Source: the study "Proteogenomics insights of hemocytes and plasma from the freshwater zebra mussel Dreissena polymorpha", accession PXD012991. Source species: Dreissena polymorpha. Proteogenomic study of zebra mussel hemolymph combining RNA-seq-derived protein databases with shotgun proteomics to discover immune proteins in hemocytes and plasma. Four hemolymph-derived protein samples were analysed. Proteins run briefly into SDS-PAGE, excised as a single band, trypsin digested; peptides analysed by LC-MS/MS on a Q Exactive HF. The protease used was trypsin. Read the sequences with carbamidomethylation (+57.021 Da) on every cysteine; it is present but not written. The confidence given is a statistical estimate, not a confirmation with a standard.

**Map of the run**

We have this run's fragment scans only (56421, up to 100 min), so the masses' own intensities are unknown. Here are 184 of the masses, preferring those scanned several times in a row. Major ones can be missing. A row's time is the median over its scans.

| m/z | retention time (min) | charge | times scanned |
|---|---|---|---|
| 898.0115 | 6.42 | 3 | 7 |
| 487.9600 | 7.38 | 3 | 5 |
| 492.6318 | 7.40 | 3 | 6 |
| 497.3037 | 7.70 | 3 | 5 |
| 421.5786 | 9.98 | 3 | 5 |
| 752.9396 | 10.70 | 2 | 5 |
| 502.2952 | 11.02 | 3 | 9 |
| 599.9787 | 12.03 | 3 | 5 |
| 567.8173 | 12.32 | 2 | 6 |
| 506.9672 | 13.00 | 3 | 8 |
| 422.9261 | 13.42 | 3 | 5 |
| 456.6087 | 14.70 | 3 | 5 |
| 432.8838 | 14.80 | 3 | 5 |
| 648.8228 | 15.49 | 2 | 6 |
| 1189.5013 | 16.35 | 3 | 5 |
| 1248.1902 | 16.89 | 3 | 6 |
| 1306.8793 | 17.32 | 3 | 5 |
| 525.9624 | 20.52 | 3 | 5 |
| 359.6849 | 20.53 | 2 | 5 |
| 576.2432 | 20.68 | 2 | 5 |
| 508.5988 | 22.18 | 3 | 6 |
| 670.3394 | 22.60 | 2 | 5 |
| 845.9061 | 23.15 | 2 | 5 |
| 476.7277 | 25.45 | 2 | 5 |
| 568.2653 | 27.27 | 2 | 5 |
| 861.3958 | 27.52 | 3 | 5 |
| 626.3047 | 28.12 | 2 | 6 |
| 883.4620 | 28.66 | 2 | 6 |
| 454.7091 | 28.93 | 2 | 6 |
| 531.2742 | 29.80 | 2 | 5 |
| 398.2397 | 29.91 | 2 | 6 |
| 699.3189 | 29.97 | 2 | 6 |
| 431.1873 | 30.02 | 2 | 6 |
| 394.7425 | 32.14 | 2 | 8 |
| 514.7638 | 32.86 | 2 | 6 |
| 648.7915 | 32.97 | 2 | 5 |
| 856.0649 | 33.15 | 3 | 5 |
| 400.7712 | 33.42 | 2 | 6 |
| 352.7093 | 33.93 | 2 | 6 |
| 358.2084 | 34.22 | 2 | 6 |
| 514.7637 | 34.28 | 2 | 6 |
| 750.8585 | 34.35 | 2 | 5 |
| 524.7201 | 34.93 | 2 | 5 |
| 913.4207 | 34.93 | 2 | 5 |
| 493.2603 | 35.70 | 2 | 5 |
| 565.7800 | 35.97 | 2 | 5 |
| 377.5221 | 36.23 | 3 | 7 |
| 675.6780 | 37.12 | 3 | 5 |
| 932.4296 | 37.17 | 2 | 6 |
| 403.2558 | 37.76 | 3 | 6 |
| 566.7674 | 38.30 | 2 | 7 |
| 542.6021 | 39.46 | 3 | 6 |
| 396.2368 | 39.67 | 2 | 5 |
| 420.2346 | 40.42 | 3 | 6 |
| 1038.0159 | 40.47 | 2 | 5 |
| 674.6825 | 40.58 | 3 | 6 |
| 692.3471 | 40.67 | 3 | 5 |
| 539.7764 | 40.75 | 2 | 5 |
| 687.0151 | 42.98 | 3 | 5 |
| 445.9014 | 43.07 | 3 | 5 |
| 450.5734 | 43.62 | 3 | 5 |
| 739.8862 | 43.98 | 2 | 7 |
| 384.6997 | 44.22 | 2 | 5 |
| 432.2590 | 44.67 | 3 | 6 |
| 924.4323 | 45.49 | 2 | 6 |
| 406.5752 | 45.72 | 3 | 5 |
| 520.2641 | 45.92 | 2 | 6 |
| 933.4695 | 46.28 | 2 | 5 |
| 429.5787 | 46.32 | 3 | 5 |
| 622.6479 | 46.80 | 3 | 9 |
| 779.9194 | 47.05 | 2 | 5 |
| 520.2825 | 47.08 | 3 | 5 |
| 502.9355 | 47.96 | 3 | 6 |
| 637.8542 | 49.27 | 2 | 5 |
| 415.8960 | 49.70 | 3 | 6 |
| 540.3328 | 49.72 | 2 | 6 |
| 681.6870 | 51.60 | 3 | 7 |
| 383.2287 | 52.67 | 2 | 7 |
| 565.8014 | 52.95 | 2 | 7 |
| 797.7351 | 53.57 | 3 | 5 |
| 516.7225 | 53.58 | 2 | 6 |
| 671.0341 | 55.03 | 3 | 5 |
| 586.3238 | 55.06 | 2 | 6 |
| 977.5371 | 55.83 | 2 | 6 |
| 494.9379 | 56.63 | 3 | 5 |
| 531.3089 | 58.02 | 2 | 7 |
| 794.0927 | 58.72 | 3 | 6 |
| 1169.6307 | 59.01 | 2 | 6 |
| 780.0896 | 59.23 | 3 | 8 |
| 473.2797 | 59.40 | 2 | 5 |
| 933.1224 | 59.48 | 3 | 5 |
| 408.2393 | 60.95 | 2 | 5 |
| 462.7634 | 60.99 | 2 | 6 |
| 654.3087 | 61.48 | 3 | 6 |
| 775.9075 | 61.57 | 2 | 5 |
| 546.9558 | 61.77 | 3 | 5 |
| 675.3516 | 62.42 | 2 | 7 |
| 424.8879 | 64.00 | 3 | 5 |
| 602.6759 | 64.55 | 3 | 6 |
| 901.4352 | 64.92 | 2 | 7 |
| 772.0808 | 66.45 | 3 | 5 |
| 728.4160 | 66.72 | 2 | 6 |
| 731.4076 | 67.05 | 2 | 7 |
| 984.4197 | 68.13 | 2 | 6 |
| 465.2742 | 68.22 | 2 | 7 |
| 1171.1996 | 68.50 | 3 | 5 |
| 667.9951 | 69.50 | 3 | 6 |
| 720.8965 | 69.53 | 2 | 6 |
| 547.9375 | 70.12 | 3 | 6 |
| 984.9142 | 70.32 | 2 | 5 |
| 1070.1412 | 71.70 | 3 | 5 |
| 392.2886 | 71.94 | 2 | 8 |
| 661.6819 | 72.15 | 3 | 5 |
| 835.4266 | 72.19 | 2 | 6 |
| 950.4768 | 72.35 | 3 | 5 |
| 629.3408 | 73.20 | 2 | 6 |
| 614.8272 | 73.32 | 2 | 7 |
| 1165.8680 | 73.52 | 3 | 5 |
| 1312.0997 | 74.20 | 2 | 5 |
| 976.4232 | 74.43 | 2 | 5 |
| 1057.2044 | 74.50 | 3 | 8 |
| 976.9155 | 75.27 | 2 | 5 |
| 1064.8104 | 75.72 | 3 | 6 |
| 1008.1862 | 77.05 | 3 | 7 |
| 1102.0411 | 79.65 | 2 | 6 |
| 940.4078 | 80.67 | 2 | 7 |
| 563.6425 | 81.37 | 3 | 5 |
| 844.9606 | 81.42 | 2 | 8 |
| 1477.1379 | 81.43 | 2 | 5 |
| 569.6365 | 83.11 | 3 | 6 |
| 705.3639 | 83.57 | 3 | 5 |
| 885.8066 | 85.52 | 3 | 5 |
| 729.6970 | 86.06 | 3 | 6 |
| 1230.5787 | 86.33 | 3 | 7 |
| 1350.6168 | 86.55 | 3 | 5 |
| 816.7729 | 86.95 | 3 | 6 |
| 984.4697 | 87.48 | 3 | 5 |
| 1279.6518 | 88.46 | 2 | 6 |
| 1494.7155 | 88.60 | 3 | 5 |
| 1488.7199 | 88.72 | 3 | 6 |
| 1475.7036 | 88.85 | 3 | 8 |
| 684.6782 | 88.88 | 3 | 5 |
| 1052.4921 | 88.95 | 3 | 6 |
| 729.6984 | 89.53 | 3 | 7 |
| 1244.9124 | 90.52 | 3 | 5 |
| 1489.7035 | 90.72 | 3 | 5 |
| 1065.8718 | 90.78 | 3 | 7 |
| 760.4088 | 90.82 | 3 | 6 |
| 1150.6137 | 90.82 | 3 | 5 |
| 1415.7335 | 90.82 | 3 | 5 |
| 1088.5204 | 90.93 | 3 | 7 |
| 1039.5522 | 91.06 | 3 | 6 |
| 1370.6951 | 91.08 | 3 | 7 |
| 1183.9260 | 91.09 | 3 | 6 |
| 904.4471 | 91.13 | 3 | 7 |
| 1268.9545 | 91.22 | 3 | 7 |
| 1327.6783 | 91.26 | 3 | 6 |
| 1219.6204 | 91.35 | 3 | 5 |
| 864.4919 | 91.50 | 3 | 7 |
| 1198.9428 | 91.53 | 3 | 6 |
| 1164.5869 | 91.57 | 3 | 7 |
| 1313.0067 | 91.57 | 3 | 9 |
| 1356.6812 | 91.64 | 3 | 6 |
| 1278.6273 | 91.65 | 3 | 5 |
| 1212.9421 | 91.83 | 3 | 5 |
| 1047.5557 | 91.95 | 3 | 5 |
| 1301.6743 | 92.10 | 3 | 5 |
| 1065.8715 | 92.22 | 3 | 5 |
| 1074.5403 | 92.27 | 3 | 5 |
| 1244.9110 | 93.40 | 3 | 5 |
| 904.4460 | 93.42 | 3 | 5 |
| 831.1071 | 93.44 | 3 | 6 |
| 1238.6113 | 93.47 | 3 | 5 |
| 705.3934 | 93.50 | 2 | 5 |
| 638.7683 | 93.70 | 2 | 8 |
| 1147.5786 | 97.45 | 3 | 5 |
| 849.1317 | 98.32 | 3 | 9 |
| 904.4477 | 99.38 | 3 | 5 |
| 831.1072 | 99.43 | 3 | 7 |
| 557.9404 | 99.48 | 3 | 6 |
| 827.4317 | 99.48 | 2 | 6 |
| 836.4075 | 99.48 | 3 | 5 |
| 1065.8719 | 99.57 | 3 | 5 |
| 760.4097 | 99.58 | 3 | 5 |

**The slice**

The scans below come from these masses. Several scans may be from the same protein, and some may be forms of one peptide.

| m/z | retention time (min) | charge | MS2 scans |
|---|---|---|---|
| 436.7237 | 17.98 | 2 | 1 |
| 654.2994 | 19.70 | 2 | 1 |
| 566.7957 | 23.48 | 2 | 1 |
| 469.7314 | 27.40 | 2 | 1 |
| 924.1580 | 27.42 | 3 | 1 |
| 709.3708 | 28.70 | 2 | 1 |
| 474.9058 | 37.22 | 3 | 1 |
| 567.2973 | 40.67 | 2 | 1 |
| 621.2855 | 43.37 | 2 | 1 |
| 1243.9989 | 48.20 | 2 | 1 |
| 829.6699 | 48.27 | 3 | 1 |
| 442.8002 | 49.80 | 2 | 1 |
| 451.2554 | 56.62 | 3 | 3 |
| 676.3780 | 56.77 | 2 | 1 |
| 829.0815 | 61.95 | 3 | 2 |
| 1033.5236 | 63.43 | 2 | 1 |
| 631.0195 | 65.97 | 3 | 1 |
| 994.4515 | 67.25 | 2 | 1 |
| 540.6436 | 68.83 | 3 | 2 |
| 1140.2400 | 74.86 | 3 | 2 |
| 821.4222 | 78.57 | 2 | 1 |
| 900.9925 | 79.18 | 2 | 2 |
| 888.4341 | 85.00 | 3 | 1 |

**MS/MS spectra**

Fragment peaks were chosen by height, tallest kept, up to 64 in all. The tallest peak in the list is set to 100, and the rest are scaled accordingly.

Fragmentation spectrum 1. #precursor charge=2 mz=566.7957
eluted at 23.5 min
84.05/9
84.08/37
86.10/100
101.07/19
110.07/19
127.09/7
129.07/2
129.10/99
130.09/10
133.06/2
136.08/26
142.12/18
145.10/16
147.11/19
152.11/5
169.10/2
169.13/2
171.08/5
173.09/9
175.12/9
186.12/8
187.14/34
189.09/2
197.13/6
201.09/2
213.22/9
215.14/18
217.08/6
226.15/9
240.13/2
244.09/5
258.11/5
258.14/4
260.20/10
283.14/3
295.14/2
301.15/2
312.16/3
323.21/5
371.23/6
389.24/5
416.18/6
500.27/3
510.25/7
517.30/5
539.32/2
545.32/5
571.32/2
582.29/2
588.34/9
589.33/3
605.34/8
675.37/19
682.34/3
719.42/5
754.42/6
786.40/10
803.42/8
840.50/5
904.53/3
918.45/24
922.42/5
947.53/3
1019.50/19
Interpreted peaks: [(147.11, "y1 +K"), (260.20, "y2 +I"), (389.24, "y3 +E"), (517.30, "y4 +Q"), (588.34, "y5 +A"), (675.37, "y6 +S"), (803.42, "y7 +Q"), (918.45, "y8 +D"), (1019.50, "y9 +T"), (215.14, "b2 +IT"), (129.10, "y1-H2O"), (130.09, "y1-NH3"), (371.23, "y3-H2O"), (500.27, "y4-NH3"), (786.40, "y7-NH3"), (197.13, "b2-H2O"), (312.16, "b3-H2O"), (187.14, "a2"), (189.09, "internal TD-CO"), (217.08, "internal TD"), (244.09, "internal DQ"), (258.11, "internal QE"), (416.18, "internal SAQE"), (84.05, "E-H2O immonium"), (84.08, "K-NH3 immonium"), (86.10, "L/I immonium"), (101.07, "Q immonium")]
Assignment: ITDQSAQEIK
How sure: confident, 99%
From: Uncharacterized protein (DPMN_018846, A0A9D4S6R4)

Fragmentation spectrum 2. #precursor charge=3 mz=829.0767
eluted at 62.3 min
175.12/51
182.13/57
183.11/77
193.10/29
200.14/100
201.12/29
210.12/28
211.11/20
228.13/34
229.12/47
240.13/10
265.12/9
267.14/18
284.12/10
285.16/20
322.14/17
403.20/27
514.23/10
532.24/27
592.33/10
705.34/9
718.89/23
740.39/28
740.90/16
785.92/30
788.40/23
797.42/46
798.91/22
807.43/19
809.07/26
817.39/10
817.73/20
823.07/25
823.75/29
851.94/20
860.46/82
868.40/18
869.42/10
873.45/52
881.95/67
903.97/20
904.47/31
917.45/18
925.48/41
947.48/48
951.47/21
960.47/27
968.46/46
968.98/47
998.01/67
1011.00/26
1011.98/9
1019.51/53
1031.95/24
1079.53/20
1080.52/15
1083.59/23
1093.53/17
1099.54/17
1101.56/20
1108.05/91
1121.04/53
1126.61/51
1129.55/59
Interpreted peaks: [(175.12, "y1 +R"), (592.33, "y4 +FNR"), (740.39, "y12++"), (881.95, "y15++ +PGE"), (925.48, "y16++ +S"), (968.98, "y17++ +S"), (1019.51, "y18++ +T"), (1129.55, "y20++ +GY"), (228.13, "b2 +QV"), (285.16, "b3 +G"), (873.45, "y15-NH3++"), (960.47, "y17-NH3++"), (1011.00, "y18-NH3++"), (1121.04, "y20-NH3++"), (210.12, "b2-H2O"), (211.11, "b2-NH3"), (267.14, "b3-H2O"), (532.24, "b5-NH3"), (1011.98, "b19-H2O++"), (200.14, "a2"), (823.07, "precursor-H2O+++"), (284.12, "internal PGE"), (322.14, "internal GYT")]
Assignment: QVGYTSSPGEGGIVNFK[Carbamyl]EFNRR
How sure: doubtful, 25%
From: Translocon-associated protein subunit beta (DPMN_114027, A0A9D4KIL4), if the peptide is right

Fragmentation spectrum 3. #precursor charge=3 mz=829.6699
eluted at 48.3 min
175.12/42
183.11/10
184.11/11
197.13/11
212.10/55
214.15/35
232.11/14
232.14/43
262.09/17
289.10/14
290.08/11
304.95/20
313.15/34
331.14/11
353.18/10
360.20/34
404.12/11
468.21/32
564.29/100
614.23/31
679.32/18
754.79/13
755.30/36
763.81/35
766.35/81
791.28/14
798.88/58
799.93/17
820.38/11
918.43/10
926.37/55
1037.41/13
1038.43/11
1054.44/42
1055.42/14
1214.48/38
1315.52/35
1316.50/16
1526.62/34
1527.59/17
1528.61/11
Interpreted peaks: [(175.12, "y1 +R"), (232.14, "y2 +G"), (360.20, "y3 +Q"), (564.29, "y5 +GF"), (679.32, "y6 +D"), (766.35, "y7 +S"), (926.37, "y8 +C"), (1054.44, "y9 +Q"), (1214.48, "y10 +C"), (1315.52, "y11 +T"), (1526.62, "y13 +PN"), (763.81, "y13++"), (290.08, "b2 +CE"), (404.12, "b3 +N"), (791.28, "b7"), (1037.41, "y9-NH3"), (755.30, "y13-NH3++"), (614.23, "b6-NH3"), (262.09, "a2"), (184.11, "internal PN-CO"), (212.10, "internal PN"), (289.10, "internal CQ"), (313.15, "internal PNT"), (331.14, "internal GLC")]
Assignment: CENGGLCVAPNTCQCSDGFQGR
How sure: confident, 99%
From: EGF-like domain-containing protein (DPMN_152491, A0A9D4J7Z3)

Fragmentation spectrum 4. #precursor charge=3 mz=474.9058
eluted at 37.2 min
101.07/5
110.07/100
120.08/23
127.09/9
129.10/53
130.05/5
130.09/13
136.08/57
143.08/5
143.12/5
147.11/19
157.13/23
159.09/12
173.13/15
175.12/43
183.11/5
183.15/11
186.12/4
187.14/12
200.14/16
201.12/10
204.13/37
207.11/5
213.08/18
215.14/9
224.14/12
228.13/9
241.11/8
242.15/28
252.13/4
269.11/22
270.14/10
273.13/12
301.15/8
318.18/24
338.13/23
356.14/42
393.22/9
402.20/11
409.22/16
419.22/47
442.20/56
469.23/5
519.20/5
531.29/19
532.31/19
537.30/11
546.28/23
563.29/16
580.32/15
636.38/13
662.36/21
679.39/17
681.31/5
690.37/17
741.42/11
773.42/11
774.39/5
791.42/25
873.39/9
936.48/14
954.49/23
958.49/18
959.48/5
Interpreted peaks: [(147.11, "y1 +K"), (204.13, "y2 +G"), (318.18, "y3 +N"), (419.22, "y4 +T"), (532.31, "y5 +L"), (690.37, "y7 +GT"), (791.42, "y8 +T"), (954.49, "y9 +Y"), (546.28, "y10++ +H"), (201.12, "b2 +LS"), (469.23, "b4 +MH"), (129.10, "y1-H2O"), (130.09, "y1-NH3"), (186.12, "y2-H2O"), (301.15, "y3-NH3"), (402.20, "y4-NH3"), (773.42, "y8-H2O"), (774.39, "y8-NH3"), (936.48, "y9-H2O"), (183.11, "b2-H2O"), (873.39, "b8-H2O"), (173.13, "a2"), (187.14, "internal TL-CO"), (215.14, "internal TL"), (241.11, "internal MH-CO"), (269.11, "internal MH"), (338.13, "internal SMH-H2O"), (356.14, "internal SMH"), (519.20, "internal SMHY"), (110.07, "H immonium"), (136.08, "Y immonium")]
Assignment: LSMHYTGTLTNGK
How sure: confident, 99%
From: peptidylprolyl isomerase (DPMN_176995, A0A9D4EAW6)

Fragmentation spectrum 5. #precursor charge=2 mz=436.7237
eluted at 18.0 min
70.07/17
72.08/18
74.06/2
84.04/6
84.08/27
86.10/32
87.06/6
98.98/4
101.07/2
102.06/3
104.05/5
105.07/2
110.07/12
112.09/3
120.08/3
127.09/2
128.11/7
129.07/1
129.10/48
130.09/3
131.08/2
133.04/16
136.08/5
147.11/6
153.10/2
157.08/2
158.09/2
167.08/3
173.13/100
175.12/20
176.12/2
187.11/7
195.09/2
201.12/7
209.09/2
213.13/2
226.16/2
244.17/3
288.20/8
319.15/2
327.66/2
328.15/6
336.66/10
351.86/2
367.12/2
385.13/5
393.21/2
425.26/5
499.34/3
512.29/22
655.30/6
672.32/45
Interpreted peaks: [(175.12, "y1 +R"), (288.20, "y2 +L"), (425.26, "y3 +H"), (512.29, "y4 +S"), (672.32, "y5 +C"), (336.66, "y5++"), (393.21, "y6++ +I"), (201.12, "b2 +SI"), (158.09, "y1-NH3"), (655.30, "y5-NH3"), (327.66, "y5-H2O++"), (328.15, "y5-NH3++"), (173.13, "a2"), (367.12, "internal CSH-H2O"), (385.13, "internal CSH"), (86.10, "L/I immonium"), (110.07, "H immonium"), (112.09, "R-NH3 immonium"), (133.04, "C(cam) immonium")]
Assignment: SICSHLR
How sure: confident, 99%
From: Calponin-homology (CH) domain-containing protein (DPMN_010357, A0A9D4S1G5)

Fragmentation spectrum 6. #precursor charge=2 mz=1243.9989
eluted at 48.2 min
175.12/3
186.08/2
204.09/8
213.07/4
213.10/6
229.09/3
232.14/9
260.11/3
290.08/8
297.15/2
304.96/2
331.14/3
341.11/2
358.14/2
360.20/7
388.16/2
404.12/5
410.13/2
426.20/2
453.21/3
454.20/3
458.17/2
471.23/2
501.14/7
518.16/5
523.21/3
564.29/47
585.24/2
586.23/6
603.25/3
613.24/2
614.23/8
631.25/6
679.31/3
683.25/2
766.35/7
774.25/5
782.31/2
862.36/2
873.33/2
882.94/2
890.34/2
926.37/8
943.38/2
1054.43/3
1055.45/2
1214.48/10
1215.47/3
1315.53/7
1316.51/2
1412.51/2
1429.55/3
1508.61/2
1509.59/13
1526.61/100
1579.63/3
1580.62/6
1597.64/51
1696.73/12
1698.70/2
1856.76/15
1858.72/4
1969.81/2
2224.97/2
The same neutral mass as scan 3, at another charge and at about the same time. The peaks in common include scan 3's y5, y6, y7, y8, y9, y10, y11 and y13.
Interpreted peaks: [(175.12, "y1 +R"), (232.14, "y2 +G"), (360.20, "y3 +Q"), (564.29, "y5 +GF"), (679.31, "y6 +D"), (766.35, "y7 +S"), (926.37, "y8 +C"), (1054.43, "y9 +Q"), (1214.48, "y10 +C"), (1315.53, "y11 +T"), (1429.55, "y12 +N"), (1526.61, "y13 +P"), (1597.64, "y14 +A"), (1696.73, "y15 +V"), (1856.76, "y16 +C"), (1969.81, "y17 +L"), (290.08, "b2 +CE"), (404.12, "b3 +N"), (518.16, "b5 +GG"), (631.25, "b6 +L"), (890.34, "b8 +CV"), (1412.51, "y12-NH3"), (1508.61, "y13-H2O"), (1509.59, "y13-NH3"), (1579.63, "y14-H2O"), (1580.62, "y14-NH3"), (501.14, "b5-NH3"), (613.24, "b6-H2O"), (614.23, "b6-NH3"), (774.25, "b7-NH3"), (873.33, "b8-NH3"), (943.38, "b9-H2O"), (603.25, "a6"), (229.09, "internal NGG"), (260.11, "internal CV"), (331.14, "internal GLC"), (388.16, "internal GGLC")]
Assignment: CENGGLCVAPNTCQCSDGFQGR
How sure: confident, 99%
From: EGF-like domain-containing protein (DPMN_152491, A0A9D4J7Z3)

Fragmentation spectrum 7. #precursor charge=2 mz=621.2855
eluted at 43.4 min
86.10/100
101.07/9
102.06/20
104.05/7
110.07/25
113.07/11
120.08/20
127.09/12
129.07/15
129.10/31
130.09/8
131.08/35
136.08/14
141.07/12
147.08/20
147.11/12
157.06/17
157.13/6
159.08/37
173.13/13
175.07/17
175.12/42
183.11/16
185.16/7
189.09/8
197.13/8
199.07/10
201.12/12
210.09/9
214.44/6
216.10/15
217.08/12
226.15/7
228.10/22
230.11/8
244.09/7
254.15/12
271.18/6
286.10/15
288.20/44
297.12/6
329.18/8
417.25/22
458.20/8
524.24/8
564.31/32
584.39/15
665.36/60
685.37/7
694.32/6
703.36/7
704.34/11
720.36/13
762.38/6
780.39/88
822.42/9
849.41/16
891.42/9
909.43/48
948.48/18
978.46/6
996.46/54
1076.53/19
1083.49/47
Interpreted peaks: [(175.12, "y1 +R"), (288.20, "y2 +L"), (417.25, "y3 +E"), (564.31, "y4 +F"), (665.36, "y5 +T"), (780.39, "y6 +D"), (909.43, "y7 +E"), (996.46, "y8 +S"), (1083.49, "y9 +S"), (159.08, "b2 +AS"), (271.18, "y2-NH3"), (762.38, "y6-H2O"), (891.42, "y7-H2O"), (978.46, "y8-H2O"), (141.07, "b2-H2O"), (228.10, "b3-H2O"), (131.08, "a2"), (147.08, "internal SS-CO"), (157.06, "internal SS-H2O"), (175.07, "internal SS"), (189.09, "internal SE-CO"), (199.07, "internal SE-H2O"), (217.08, "internal SE"), (86.10, "L/I immonium"), (102.06, "E immonium"), (120.08, "F immonium")]
Assignment: ASSSEDTFELR
How sure: confident, 99%
From: Uncharacterized protein (DPMN_025763, A0A9D4LS31)

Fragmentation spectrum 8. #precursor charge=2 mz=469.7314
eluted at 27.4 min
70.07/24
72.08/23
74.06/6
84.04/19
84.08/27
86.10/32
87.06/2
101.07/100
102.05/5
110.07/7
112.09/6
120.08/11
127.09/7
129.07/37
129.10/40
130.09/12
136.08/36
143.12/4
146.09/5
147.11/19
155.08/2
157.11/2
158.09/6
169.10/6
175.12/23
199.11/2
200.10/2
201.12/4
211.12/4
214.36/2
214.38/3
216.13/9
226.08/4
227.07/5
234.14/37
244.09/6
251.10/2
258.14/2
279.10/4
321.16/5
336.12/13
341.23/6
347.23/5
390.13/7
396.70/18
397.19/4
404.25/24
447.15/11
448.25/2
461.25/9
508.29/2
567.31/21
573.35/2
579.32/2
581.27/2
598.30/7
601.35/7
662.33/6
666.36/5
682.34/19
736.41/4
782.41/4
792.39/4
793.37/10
Interpreted peaks: [(147.11, "y1 +K"), (234.14, "y2 +S"), (347.23, "y3 +L"), (404.25, "y4 +G"), (567.31, "y5 +Y"), (682.34, "y6 +D"), (129.07, "b2 +GA"), (129.10, "y1-H2O"), (130.09, "y1-NH3"), (216.13, "y2-H2O"), (792.39, "y7-H2O"), (793.37, "y7-NH3"), (396.70, "y7-H2O++"), (397.19, "y7-NH3++"), (101.07, "a2"), (200.10, "internal AQ"), (201.12, "internal LS"), (244.09, "internal QD"), (251.10, "internal DY-CO"), (258.14, "internal GLS"), (279.10, "internal DY"), (336.12, "internal DYG"), (84.04, "Q-NH3 immonium"), (84.08, "K-NH3 immonium"), (86.10, "L/I immonium"), (136.08, "Y immonium")]
Assignment: GAQDYGLSK
How sure: confident, 99%
From: Calponin-homology (CH) domain-containing protein (DPMN_010357, A0A9D4S1G5)
Probably co-isolated: RAIPYYR/2 at m/z 469.76, with y1 175.12, b3 341.23, y4 598.30, b5 601.35, y6 782.41

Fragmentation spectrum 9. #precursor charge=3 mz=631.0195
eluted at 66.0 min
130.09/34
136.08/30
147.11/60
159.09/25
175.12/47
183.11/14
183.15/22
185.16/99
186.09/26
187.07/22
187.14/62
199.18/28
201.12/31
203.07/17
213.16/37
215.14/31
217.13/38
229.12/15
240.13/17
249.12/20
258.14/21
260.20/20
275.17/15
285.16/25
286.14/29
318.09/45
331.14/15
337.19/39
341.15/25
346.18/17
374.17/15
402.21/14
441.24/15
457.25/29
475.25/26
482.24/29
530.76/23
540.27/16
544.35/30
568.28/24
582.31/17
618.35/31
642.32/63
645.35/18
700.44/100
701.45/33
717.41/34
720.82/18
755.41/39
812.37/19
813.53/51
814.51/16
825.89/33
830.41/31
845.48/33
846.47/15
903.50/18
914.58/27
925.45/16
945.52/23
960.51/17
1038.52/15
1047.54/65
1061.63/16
Interpreted peaks: [(147.11, "y1 +K"), (260.20, "y2 +I"), (544.35, "y5 +GQV"), (700.44, "y7 +GV"), (813.53, "y8 +I"), (914.58, "y9 +T"), (1061.63, "y10 +F"), (457.25, "b4"), (830.41, "b7 +PFE"), (130.09, "y1-NH3"), (530.76, "b9-H2O++"), (374.17, "internal PFE")]
Assignment: DRGKPFEFTIGVGQVIK
How sure: confident, 99%
From: peptidylprolyl isomerase (DPMN_176995, A0A9D4EAW6)

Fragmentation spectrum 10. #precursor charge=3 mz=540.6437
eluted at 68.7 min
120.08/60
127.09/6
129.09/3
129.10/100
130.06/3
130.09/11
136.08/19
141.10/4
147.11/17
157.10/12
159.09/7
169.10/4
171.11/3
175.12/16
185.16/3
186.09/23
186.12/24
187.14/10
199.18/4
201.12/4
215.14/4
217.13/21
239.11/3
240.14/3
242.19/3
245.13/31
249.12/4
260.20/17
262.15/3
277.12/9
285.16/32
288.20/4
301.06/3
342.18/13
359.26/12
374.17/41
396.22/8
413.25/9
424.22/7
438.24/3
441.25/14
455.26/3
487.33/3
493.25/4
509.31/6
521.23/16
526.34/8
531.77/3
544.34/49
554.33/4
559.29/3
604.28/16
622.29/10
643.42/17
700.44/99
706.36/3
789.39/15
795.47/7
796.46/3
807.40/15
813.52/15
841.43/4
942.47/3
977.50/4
Relative to scan 9, the neutral mass is about 271.13 Da lighter. Shared peaks include scan 9's y1, y2, y5, y7 and y8. Shifted by that mass: scan 9's b4 to 186.12 (b2 here), b7 to 559.29 (b5 here).
Interpreted peaks: [(147.11, "y1 +K"), (260.20, "y2 +I"), (359.26, "y3 +V"), (487.33, "y4 +Q"), (544.34, "y5 +G"), (643.42, "y6 +V"), (700.44, "y7 +G"), (813.52, "y8 +I"), (186.12, "b2 +GK"), (559.29, "b5 +PFE"), (706.36, "b6 +F"), (807.40, "b7 +T"), (977.50, "b9 +IG"), (129.10, "y1-H2O"), (130.09, "y1-NH3"), (242.19, "y2-H2O"), (169.10, "b2-NH3"), (789.39, "b7-H2O"), (157.10, "internal GV"), (171.11, "internal IG"), (186.09, "internal GQ"), (187.14, "internal TI-CO"), (215.14, "internal TI"), (217.13, "internal PF-CO"), (245.13, "internal PF"), (249.12, "internal FT"), (277.12, "internal FE"), (285.16, "internal VGQ"), (342.18, "internal GVGQ"), (374.17, "internal PFE"), (622.29, "internal PFEFT"), (120.08, "F immonium")]
Assignment: GKPFEFTIGVGQVIK
How sure: confident, 99%
From: peptidylprolyl isomerase (DPMN_176995, A0A9D4EAW6)

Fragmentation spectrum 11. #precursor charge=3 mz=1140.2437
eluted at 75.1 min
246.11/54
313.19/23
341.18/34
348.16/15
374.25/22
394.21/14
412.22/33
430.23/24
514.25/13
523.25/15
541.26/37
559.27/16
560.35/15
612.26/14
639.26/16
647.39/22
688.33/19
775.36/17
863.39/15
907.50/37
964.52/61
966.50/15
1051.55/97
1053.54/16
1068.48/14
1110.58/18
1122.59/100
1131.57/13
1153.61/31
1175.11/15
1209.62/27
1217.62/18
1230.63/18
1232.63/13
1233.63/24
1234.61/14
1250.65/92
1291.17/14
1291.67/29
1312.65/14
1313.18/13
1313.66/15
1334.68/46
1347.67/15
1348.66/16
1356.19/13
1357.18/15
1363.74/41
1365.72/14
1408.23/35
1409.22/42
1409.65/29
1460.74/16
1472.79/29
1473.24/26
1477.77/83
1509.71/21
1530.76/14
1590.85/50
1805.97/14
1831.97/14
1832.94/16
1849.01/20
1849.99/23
Interpreted peaks: -
Assignment: no peptide assigned

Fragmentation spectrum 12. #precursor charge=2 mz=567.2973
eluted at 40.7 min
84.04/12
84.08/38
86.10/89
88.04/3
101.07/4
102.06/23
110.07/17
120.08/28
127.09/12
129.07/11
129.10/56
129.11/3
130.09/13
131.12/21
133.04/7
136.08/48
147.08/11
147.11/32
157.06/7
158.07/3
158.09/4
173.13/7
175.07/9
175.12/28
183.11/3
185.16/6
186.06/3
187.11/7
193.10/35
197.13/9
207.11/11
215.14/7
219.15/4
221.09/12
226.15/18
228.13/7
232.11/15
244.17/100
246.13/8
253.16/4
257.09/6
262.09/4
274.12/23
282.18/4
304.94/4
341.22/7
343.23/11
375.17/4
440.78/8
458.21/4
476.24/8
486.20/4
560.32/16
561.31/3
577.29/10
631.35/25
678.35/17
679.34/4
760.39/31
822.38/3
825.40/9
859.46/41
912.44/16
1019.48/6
Interpreted peaks: [(175.12, "y1 +R"), (560.32, "y6"), (631.35, "y7 +A"), (760.39, "y8 +E"), (859.46, "y9 +V"), (1019.48, "y10 +C"), (274.12, "b2 +IC"), (158.09, "y1-NH3"), (246.13, "a2"), (84.04, "E-H2O immonium"), (86.10, "L/I immonium"), (102.06, "E immonium"), (129.11, "R immonium"), (133.04, "C(cam) immonium")]
Assignment: ICVEAGAIGSR isolated at M+1
How sure: confident, 99%
From: N-acetylgalactosamine kinase (DPMN_060696, A0A9D4C6E5)

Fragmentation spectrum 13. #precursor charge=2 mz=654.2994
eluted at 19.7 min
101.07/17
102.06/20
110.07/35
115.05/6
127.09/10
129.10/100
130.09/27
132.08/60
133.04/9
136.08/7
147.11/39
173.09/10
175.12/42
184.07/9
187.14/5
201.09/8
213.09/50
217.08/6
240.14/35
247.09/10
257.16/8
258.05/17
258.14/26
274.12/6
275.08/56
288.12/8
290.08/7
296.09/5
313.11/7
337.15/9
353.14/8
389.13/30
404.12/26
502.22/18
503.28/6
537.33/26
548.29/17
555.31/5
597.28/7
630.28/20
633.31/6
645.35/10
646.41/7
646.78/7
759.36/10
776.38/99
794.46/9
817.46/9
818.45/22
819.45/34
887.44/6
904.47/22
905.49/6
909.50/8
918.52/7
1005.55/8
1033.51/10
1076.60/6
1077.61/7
Interpreted peaks: [(147.11, "y1 +K"), (548.29, "y4 +CLQ"), (776.38, "y6 +PM"), (904.47, "y7 +K"), (1033.51, "y8 +E"), (597.28, "y9++ +C"), (275.08, "b2 +NC"), (404.12, "b3 +E"), (129.10, "y1-H2O"), (130.09, "y1-NH3"), (257.16, "y2-H2O"), (258.14, "y2-NH3"), (759.36, "y6-NH3"), (887.44, "y7-NH3"), (258.05, "b2-NH3"), (247.09, "a2"), (389.13, "internal PMC"), (502.22, "internal PMCL"), (101.07, "Q immonium"), (102.06, "E immonium"), (133.04, "C(cam) immonium")]
Assignment: NCEKPMCLQK
How sure: confident, 99%
From: EGF-like domain-containing protein (DPMN_152491, A0A9D4J7Z3)

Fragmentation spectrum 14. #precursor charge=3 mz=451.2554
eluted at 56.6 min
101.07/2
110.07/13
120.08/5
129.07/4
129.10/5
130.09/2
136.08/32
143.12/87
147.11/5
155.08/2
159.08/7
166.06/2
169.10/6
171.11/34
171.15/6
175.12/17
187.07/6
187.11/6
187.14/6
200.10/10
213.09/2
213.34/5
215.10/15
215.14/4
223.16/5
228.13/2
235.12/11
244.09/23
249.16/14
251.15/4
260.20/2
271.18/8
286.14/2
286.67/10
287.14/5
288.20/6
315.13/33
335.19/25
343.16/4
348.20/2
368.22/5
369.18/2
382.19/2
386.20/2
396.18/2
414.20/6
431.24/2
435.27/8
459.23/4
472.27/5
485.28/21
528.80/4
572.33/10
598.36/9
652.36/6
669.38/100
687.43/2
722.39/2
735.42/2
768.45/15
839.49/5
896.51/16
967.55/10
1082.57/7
Interpreted peaks: [(175.12, "y1 +R"), (288.20, "y2 +L"), (435.27, "y3 +F"), (572.33, "y4 +H"), (286.67, "y4++"), (669.38, "y5 +P"), (335.19, "y5++"), (768.45, "y6 +V"), (839.49, "y7 +A"), (896.51, "y8 +G"), (967.55, "y9 +A"), (1082.57, "y10 +D"), (171.11, "b2 +AV"), (271.18, "y2-NH3"), (652.36, "y5-NH3"), (143.12, "a2"), (101.07, "internal AG-CO"), (129.07, "internal AG"), (159.08, "internal DA-CO"), (187.07, "internal DA"), (187.11, "internal VD-CO"), (200.10, "internal AGA"), (215.10, "internal VD"), (228.13, "internal GAV"), (235.12, "internal PH"), (244.09, "internal DAG"), (286.14, "internal VDA"), (315.13, "internal DAGA"), (343.16, "internal VDAG"), (382.19, "internal PHF"), (110.07, "H immonium"), (120.08, "F immonium")]
Assignment: AVVDAGAVPHFLR
How sure: confident, 99%
From: Importin subunit alpha (DPMN_134767, A0A9D4FXX3)

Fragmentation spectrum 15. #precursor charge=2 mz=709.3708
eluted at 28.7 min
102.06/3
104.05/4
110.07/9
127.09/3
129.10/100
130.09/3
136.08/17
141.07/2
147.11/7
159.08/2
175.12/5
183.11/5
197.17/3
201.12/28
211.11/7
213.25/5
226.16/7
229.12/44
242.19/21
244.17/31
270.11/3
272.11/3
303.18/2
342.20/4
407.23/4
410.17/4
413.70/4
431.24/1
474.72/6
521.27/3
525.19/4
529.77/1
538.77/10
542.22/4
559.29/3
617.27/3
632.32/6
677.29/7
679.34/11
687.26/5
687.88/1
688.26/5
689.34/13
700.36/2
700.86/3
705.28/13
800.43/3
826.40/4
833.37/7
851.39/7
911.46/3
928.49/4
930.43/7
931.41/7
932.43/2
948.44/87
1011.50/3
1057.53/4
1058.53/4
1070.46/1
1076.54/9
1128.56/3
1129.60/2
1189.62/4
Interpreted peaks: [(147.11, "y1 +K"), (244.17, "y2 +P"), (407.23, "y3 +Y"), (521.27, "y4 +N"), (679.34, "y6 +GT"), (851.39, "y8 +GD"), (948.44, "y9 +P"), (474.72, "y9++"), (1076.54, "y10 +K"), (538.77, "y10++"), (1189.62, "y11 +I"), (229.12, "b2 +EV"), (342.20, "b3 +I"), (1011.50, "b10"), (129.10, "y1-H2O"), (130.09, "y1-NH3"), (226.16, "y2-H2O"), (833.37, "y8-H2O"), (930.43, "y9-H2O"), (931.41, "y9-NH3"), (1058.53, "y10-H2O"), (529.77, "y10-H2O++"), (211.11, "b2-H2O"), (102.06, "a1"), (201.12, "a2"), (700.36, "precursor-H2O++"), (141.07, "internal GT-H2O"), (159.08, "internal GT"), (242.19, "internal IK"), (270.11, "internal PGD"), (542.22, "internal PGDGTN"), (136.08, "Y immonium")]
Assignment: EVIKPGDGTNYPK
How sure: confident, 99%
From: peptidylprolyl isomerase (DPMN_176995, A0A9D4EAW6)

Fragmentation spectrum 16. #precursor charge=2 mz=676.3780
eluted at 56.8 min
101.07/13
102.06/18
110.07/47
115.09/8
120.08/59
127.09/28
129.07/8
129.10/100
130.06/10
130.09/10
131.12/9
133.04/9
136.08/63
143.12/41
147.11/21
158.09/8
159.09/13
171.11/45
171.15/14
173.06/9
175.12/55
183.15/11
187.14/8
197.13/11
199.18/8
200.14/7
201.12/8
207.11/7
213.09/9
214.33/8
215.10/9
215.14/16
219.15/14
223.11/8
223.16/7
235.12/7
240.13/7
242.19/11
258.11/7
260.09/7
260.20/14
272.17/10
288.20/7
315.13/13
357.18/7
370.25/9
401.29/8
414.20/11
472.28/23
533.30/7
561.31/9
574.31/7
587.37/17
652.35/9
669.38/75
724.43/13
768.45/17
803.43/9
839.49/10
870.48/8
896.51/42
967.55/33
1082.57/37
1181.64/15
The same neutral mass as scan 14, in a different charge state and at about the same time. Shared peaks include scan 14's y1, y2, y5, y6, y7, y8, y9 and y10.
Interpreted peaks: [(175.12, "y1 +R"), (288.20, "y2 +L"), (669.38, "y5 +PHF"), (768.45, "y6 +V"), (839.49, "y7 +A"), (896.51, "y8 +G"), (967.55, "y9 +A"), (1082.57, "y10 +D"), (1181.64, "y11 +V"), (171.11, "b2 +AV"), (158.09, "y1-NH3"), (652.35, "y5-NH3"), (143.12, "a2"), (242.19, "a3"), (101.07, "internal AG-CO"), (129.07, "internal AG"), (197.13, "internal VP"), (215.10, "internal VD"), (235.12, "internal PH"), (315.13, "internal DAGA"), (110.07, "H immonium"), (120.08, "F immonium")]
Assignment: AVVDAGAVPHFLR
How sure: confident, 99%
From: Importin subunit alpha (DPMN_134767, A0A9D4FXX3)

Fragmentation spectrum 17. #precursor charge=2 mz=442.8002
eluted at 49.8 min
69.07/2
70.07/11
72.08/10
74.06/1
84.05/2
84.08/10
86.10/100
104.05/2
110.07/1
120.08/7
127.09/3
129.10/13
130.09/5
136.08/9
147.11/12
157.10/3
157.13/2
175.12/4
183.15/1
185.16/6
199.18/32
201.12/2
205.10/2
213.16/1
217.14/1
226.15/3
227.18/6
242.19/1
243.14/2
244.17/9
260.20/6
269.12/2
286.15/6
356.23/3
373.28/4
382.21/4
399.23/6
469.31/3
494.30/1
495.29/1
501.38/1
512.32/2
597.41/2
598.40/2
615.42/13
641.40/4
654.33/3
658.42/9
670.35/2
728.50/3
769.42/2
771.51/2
Interpreted peaks: [(147.11, "y1 +K"), (260.20, "y2 +L"), (373.28, "y3 +L"), (501.38, "y4 +K"), (615.42, "y5 +N"), (728.50, "y6 +I"), (157.10, "b1 +[Carbamyl]-L"), (512.32, "b4 +INK"), (130.09, "y1-NH3"), (598.40, "y5-NH3"), (495.29, "b4-NH3"), (129.10, "a1"), (242.19, "a2"), (356.23, "a3"), (199.18, "internal LL-CO"), (227.18, "internal LL"), (243.14, "internal NK"), (469.31, "internal INKL"), (84.08, "K-NH3 immonium"), (86.10, "L/I immonium")]
Assignment: [Carbamyl]-LINKLLK
How sure: leaning, 65%
Next best: LINK[Carbamyl]LLK [doubtful, 25%]
From: Calponin-homology (CH) domain-containing protein (DPMN_010357, A0A9D4S1G5)

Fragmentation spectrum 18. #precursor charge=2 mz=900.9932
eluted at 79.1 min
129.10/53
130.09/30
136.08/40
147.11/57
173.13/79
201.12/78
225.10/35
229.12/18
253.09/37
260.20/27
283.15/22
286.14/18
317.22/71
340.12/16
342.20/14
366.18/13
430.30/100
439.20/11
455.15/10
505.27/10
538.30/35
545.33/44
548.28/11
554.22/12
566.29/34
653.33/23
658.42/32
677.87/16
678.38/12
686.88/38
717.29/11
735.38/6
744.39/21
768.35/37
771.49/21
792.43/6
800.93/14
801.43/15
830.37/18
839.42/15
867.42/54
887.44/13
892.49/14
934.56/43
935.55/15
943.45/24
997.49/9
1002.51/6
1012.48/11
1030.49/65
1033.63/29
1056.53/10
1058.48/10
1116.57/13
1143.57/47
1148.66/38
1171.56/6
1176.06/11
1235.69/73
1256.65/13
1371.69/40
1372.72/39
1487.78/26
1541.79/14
Interpreted peaks: -
Assignment: no confident match

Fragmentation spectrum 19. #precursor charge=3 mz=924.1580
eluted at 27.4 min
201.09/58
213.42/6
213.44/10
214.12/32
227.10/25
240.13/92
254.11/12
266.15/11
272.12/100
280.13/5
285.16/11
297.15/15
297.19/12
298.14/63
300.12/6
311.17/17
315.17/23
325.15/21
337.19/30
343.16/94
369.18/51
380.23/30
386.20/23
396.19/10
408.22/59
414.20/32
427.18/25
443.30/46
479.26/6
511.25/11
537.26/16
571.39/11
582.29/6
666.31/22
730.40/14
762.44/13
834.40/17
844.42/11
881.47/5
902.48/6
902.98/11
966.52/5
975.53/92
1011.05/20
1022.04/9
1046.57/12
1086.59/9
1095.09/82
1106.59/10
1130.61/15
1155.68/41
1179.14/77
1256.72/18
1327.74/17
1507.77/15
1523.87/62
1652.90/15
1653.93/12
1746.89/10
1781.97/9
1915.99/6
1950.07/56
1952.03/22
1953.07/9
Interpreted peaks: [(443.30, "y4"), (571.39, "y5 +K"), (1155.68, "y10"), (1256.72, "y11 +T"), (1327.74, "y12 +A"), (1523.87, "y14 +PV"), (762.44, "y14++"), (1652.90, "y15 +E"), (1781.97, "y16 +E"), (1950.07, "y18 +PA"), (975.53, "y18++"), (1011.05, "y19++ +A"), (1046.57, "y20++ +A"), (1095.09, "y21++ +P"), (1130.61, "y22++ +A"), (1179.14, "y23++ +P"), (201.09, "b2 +AE"), (272.12, "b3 +A"), (343.16, "b4 +A"), (414.20, "b5 +A"), (511.25, "b6 +P"), (582.29, "b7 +A"), (966.52, "y18-H2O++"), (1086.59, "y21-NH3++"), (254.11, "b3-H2O"), (325.15, "b4-H2O"), (396.19, "b5-H2O"), (315.17, "a4"), (386.20, "a5"), (214.12, "internal AAA"), (227.10, "internal EP"), (240.13, "internal AAP"), (266.15, "internal PAP"), (280.13, "internal PAE-H2O"), (297.19, "internal KPA"), (298.14, "internal PAE"), (311.17, "internal AAAP"), (337.19, "internal APAP"), (369.18, "internal APAE"), (408.22, "internal PAPAA"), (427.18, "internal PAEE"), (537.26, "internal PAAPAE")]
Assignment: AEAAAPAPAAPAEEPVATPTKEEKPAKK
How sure: confident, 99%
From: Uncharacterized protein (DPMN_145072, A0A9D4J0V8)

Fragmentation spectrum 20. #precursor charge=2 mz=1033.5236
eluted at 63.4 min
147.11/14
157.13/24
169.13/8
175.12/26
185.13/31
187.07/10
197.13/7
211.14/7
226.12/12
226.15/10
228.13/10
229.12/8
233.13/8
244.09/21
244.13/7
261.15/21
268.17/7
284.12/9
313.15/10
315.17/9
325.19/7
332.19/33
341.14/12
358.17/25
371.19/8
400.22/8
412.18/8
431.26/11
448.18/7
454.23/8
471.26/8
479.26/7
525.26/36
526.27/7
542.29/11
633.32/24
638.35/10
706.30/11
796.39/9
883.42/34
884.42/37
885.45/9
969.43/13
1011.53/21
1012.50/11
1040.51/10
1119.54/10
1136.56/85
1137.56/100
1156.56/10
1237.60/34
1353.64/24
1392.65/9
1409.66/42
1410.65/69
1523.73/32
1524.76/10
Interpreted peaks: -
Assignment: no reliable match

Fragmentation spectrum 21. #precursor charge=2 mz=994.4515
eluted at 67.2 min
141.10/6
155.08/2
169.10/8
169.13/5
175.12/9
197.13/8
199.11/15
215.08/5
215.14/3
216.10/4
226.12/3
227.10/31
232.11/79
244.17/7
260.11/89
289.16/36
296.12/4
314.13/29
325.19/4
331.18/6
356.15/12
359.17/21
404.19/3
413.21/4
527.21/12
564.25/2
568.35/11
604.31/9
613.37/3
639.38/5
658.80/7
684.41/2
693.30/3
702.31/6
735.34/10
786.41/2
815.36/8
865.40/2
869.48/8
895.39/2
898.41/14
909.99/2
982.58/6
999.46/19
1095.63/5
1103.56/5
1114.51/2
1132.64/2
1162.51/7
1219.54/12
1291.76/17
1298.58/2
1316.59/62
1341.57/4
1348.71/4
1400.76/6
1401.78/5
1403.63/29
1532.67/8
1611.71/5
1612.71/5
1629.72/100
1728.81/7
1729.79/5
Interpreted peaks: [(175.12, "y1 +R"), (289.16, "y3 +GG"), (404.19, "y4 +D"), (604.31, "y6 +SL"), (735.34, "y7 +M"), (898.41, "y8 +Y"), (999.46, "y9 +T"), (1162.51, "y10 +Y"), (1219.54, "y11 +G"), (1316.59, "y12 +P"), (658.80, "y12++"), (1403.63, "y13 +S"), (702.31, "y13++"), (1532.67, "y14 +E"), (1629.72, "y15 +P"), (815.36, "y15++"), (260.11, "b2 +CV"), (359.17, "b3 +V"), (1298.58, "y12-H2O"), (1611.71, "y15-H2O"), (232.11, "a2"), (331.18, "a3"), (155.08, "internal PG"), (169.13, "internal VP-CO"), (197.13, "internal VP"), (199.11, "internal PE-CO"), (227.10, "internal PE"), (296.12, "internal PES-H2O"), (314.13, "internal PES"), (1612.71, "y15-H2O M+1")]
Assignment: CVVPESPGYTYMSLDGGR
How sure: confident, 99%
From: EGF-like domain-containing protein (DPMN_152491, A0A9D4J7Z3)

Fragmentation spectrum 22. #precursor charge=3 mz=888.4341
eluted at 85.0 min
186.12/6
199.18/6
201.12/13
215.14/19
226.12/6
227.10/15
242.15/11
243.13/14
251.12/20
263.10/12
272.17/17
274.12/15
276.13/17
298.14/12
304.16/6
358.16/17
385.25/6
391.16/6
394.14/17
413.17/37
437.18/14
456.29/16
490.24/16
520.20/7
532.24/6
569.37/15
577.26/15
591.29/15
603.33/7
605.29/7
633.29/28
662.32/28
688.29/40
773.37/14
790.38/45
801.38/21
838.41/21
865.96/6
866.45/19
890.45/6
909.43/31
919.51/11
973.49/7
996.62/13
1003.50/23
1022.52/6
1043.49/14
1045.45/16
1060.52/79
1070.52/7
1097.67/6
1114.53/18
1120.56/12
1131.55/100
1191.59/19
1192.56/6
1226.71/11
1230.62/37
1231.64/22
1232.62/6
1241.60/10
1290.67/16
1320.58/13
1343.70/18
Interpreted peaks: [(304.16, "y2 +ER"), (490.24, "y3 +W"), (591.29, "y4 +T"), (662.32, "y5 +A"), (790.38, "y6 +Q"), (1003.50, "y8 +NV"), (1060.52, "y9 +G"), (1131.55, "y10 +A"), (1230.62, "y11 +V"), (1343.70, "y12 +L"), (243.13, "b2 +LE"), (358.16, "b3 +D"), (633.29, "b6 +AGF"), (1045.45, "b10"), (1320.58, "b12 +FQ"), (1043.49, "y9-NH3"), (1114.53, "y10-NH3"), (215.14, "a2"), (605.29, "a6"), (227.10, "internal PE"), (242.15, "internal QL"), (263.10, "internal DF"), (276.13, "internal FQ"), (298.14, "internal PEA"), (391.16, "internal DFQ"), (413.17, "internal PEAD"), (688.29, "internal PEADFQ")]
Assignment: LEDAGFPEADFQLVAGNVQATWER
How sure: confident, 99%
From: Translocon-associated protein subunit beta (DPMN_114027, A0A9D4KIL4)

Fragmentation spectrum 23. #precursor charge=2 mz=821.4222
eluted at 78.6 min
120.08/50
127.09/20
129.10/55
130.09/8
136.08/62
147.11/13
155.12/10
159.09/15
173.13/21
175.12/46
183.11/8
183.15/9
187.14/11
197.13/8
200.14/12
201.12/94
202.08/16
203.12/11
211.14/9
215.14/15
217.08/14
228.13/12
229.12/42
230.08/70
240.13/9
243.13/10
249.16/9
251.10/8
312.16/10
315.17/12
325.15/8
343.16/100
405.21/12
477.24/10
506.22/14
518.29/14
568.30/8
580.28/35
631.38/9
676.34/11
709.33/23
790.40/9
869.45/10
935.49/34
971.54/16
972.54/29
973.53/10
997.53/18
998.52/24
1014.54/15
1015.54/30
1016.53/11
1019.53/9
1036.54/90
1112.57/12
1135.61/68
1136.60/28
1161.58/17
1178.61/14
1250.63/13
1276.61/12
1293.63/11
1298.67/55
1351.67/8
Interpreted peaks: -
Assignment: no confident match

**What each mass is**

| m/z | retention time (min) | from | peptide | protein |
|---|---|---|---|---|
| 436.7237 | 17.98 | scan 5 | SICSHLR | Calponin-homology (CH) domain-containing protein (A0A9D4S1G5) |
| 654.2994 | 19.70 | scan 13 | NCEKPMCLQK | EGF-like domain-containing protein (A0A9D4J7Z3) |
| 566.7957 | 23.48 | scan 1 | ITDQSAQEIK | Uncharacterized protein (A0A9D4S6R4) |
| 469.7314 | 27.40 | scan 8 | GAQDYGLSK | Calponin-homology (CH) domain-containing protein (A0A9D4S1G5) |
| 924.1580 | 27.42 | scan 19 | AEAAAPAPAAPAEEPVATPTKEEKPAKK | Uncharacterized protein (A0A9D4J0V8) |
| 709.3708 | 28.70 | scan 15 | EVIKPGDGTNYPK | peptidylprolyl isomerase (A0A9D4EAW6) |
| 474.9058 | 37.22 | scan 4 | LSMHYTGTLTNGK | peptidylprolyl isomerase (A0A9D4EAW6) |
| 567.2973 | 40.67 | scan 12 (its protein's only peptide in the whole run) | ICVEAGAIGSR isolated at M+1 | N-acetylgalactosamine kinase (A0A9D4C6E5) (rests on one peptide) |
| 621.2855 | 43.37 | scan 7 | ASSSEDTFELR | Uncharacterized protein (A0A9D4LS31) |
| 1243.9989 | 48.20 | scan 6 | CENGGLCVAPNTCQCSDGFQGR | EGF-like domain-containing protein (A0A9D4J7Z3) |
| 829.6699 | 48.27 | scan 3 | CENGGLCVAPNTCQCSDGFQGR | EGF-like domain-containing protein (A0A9D4J7Z3) |
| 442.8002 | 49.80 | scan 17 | [Carbamyl]-LINKLLK (site uncertain) | Calponin-homology (CH) domain-containing protein (A0A9D4S1G5) |
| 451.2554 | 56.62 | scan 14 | AVVDAGAVPHFLR | Importin subunit alpha (A0A9D4FXX3) |
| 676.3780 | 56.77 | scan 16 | AVVDAGAVPHFLR | Importin subunit alpha (A0A9D4FXX3) |
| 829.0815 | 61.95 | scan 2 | QVGYTSSPGEGGIVNFK[Carbamyl]EFNRR (only a guess) | Translocon-associated protein subunit beta (A0A9D4KIL4), if the peptide is right |
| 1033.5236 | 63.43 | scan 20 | unknown | - |
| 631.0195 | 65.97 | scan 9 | DRGKPFEFTIGVGQVIK | peptidylprolyl isomerase (A0A9D4EAW6) |
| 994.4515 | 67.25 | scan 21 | CVVPESPGYTYMSLDGGR | EGF-like domain-containing protein (A0A9D4J7Z3) |
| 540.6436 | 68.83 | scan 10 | GKPFEFTIGVGQVIK | peptidylprolyl isomerase (A0A9D4EAW6) |
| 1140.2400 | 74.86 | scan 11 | unknown | - |
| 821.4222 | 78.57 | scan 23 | unknown | - |
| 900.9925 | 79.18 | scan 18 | unknown | - |
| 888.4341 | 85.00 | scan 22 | LEDAGFPEADFQLVAGNVQATWER | Translocon-associated protein subunit beta (A0A9D4KIL4) |

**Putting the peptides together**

- Scans 3, 6, 13 and 21: 3 peptides of EGF-like domain-containing protein (DPMN_152491, A0A9D4J7Z3). These scans cover residues 89-106 and 280-311 of its 800 residues.
- Scans 4, 9, 10 and 15: 4 peptides of peptidylprolyl isomerase (DPMN_176995, A0A9D4EAW6). These scans cover residues 6-18, 23-35 and 42-58 of its 93 residues.
- Scans 5, 8 and 17: 3 peptides of Calponin-homology (CH) domain-containing protein (DPMN_010357, A0A9D4S1G5). These scans cover residues 58-64, 72-78 and 107-115 of its 166 residues.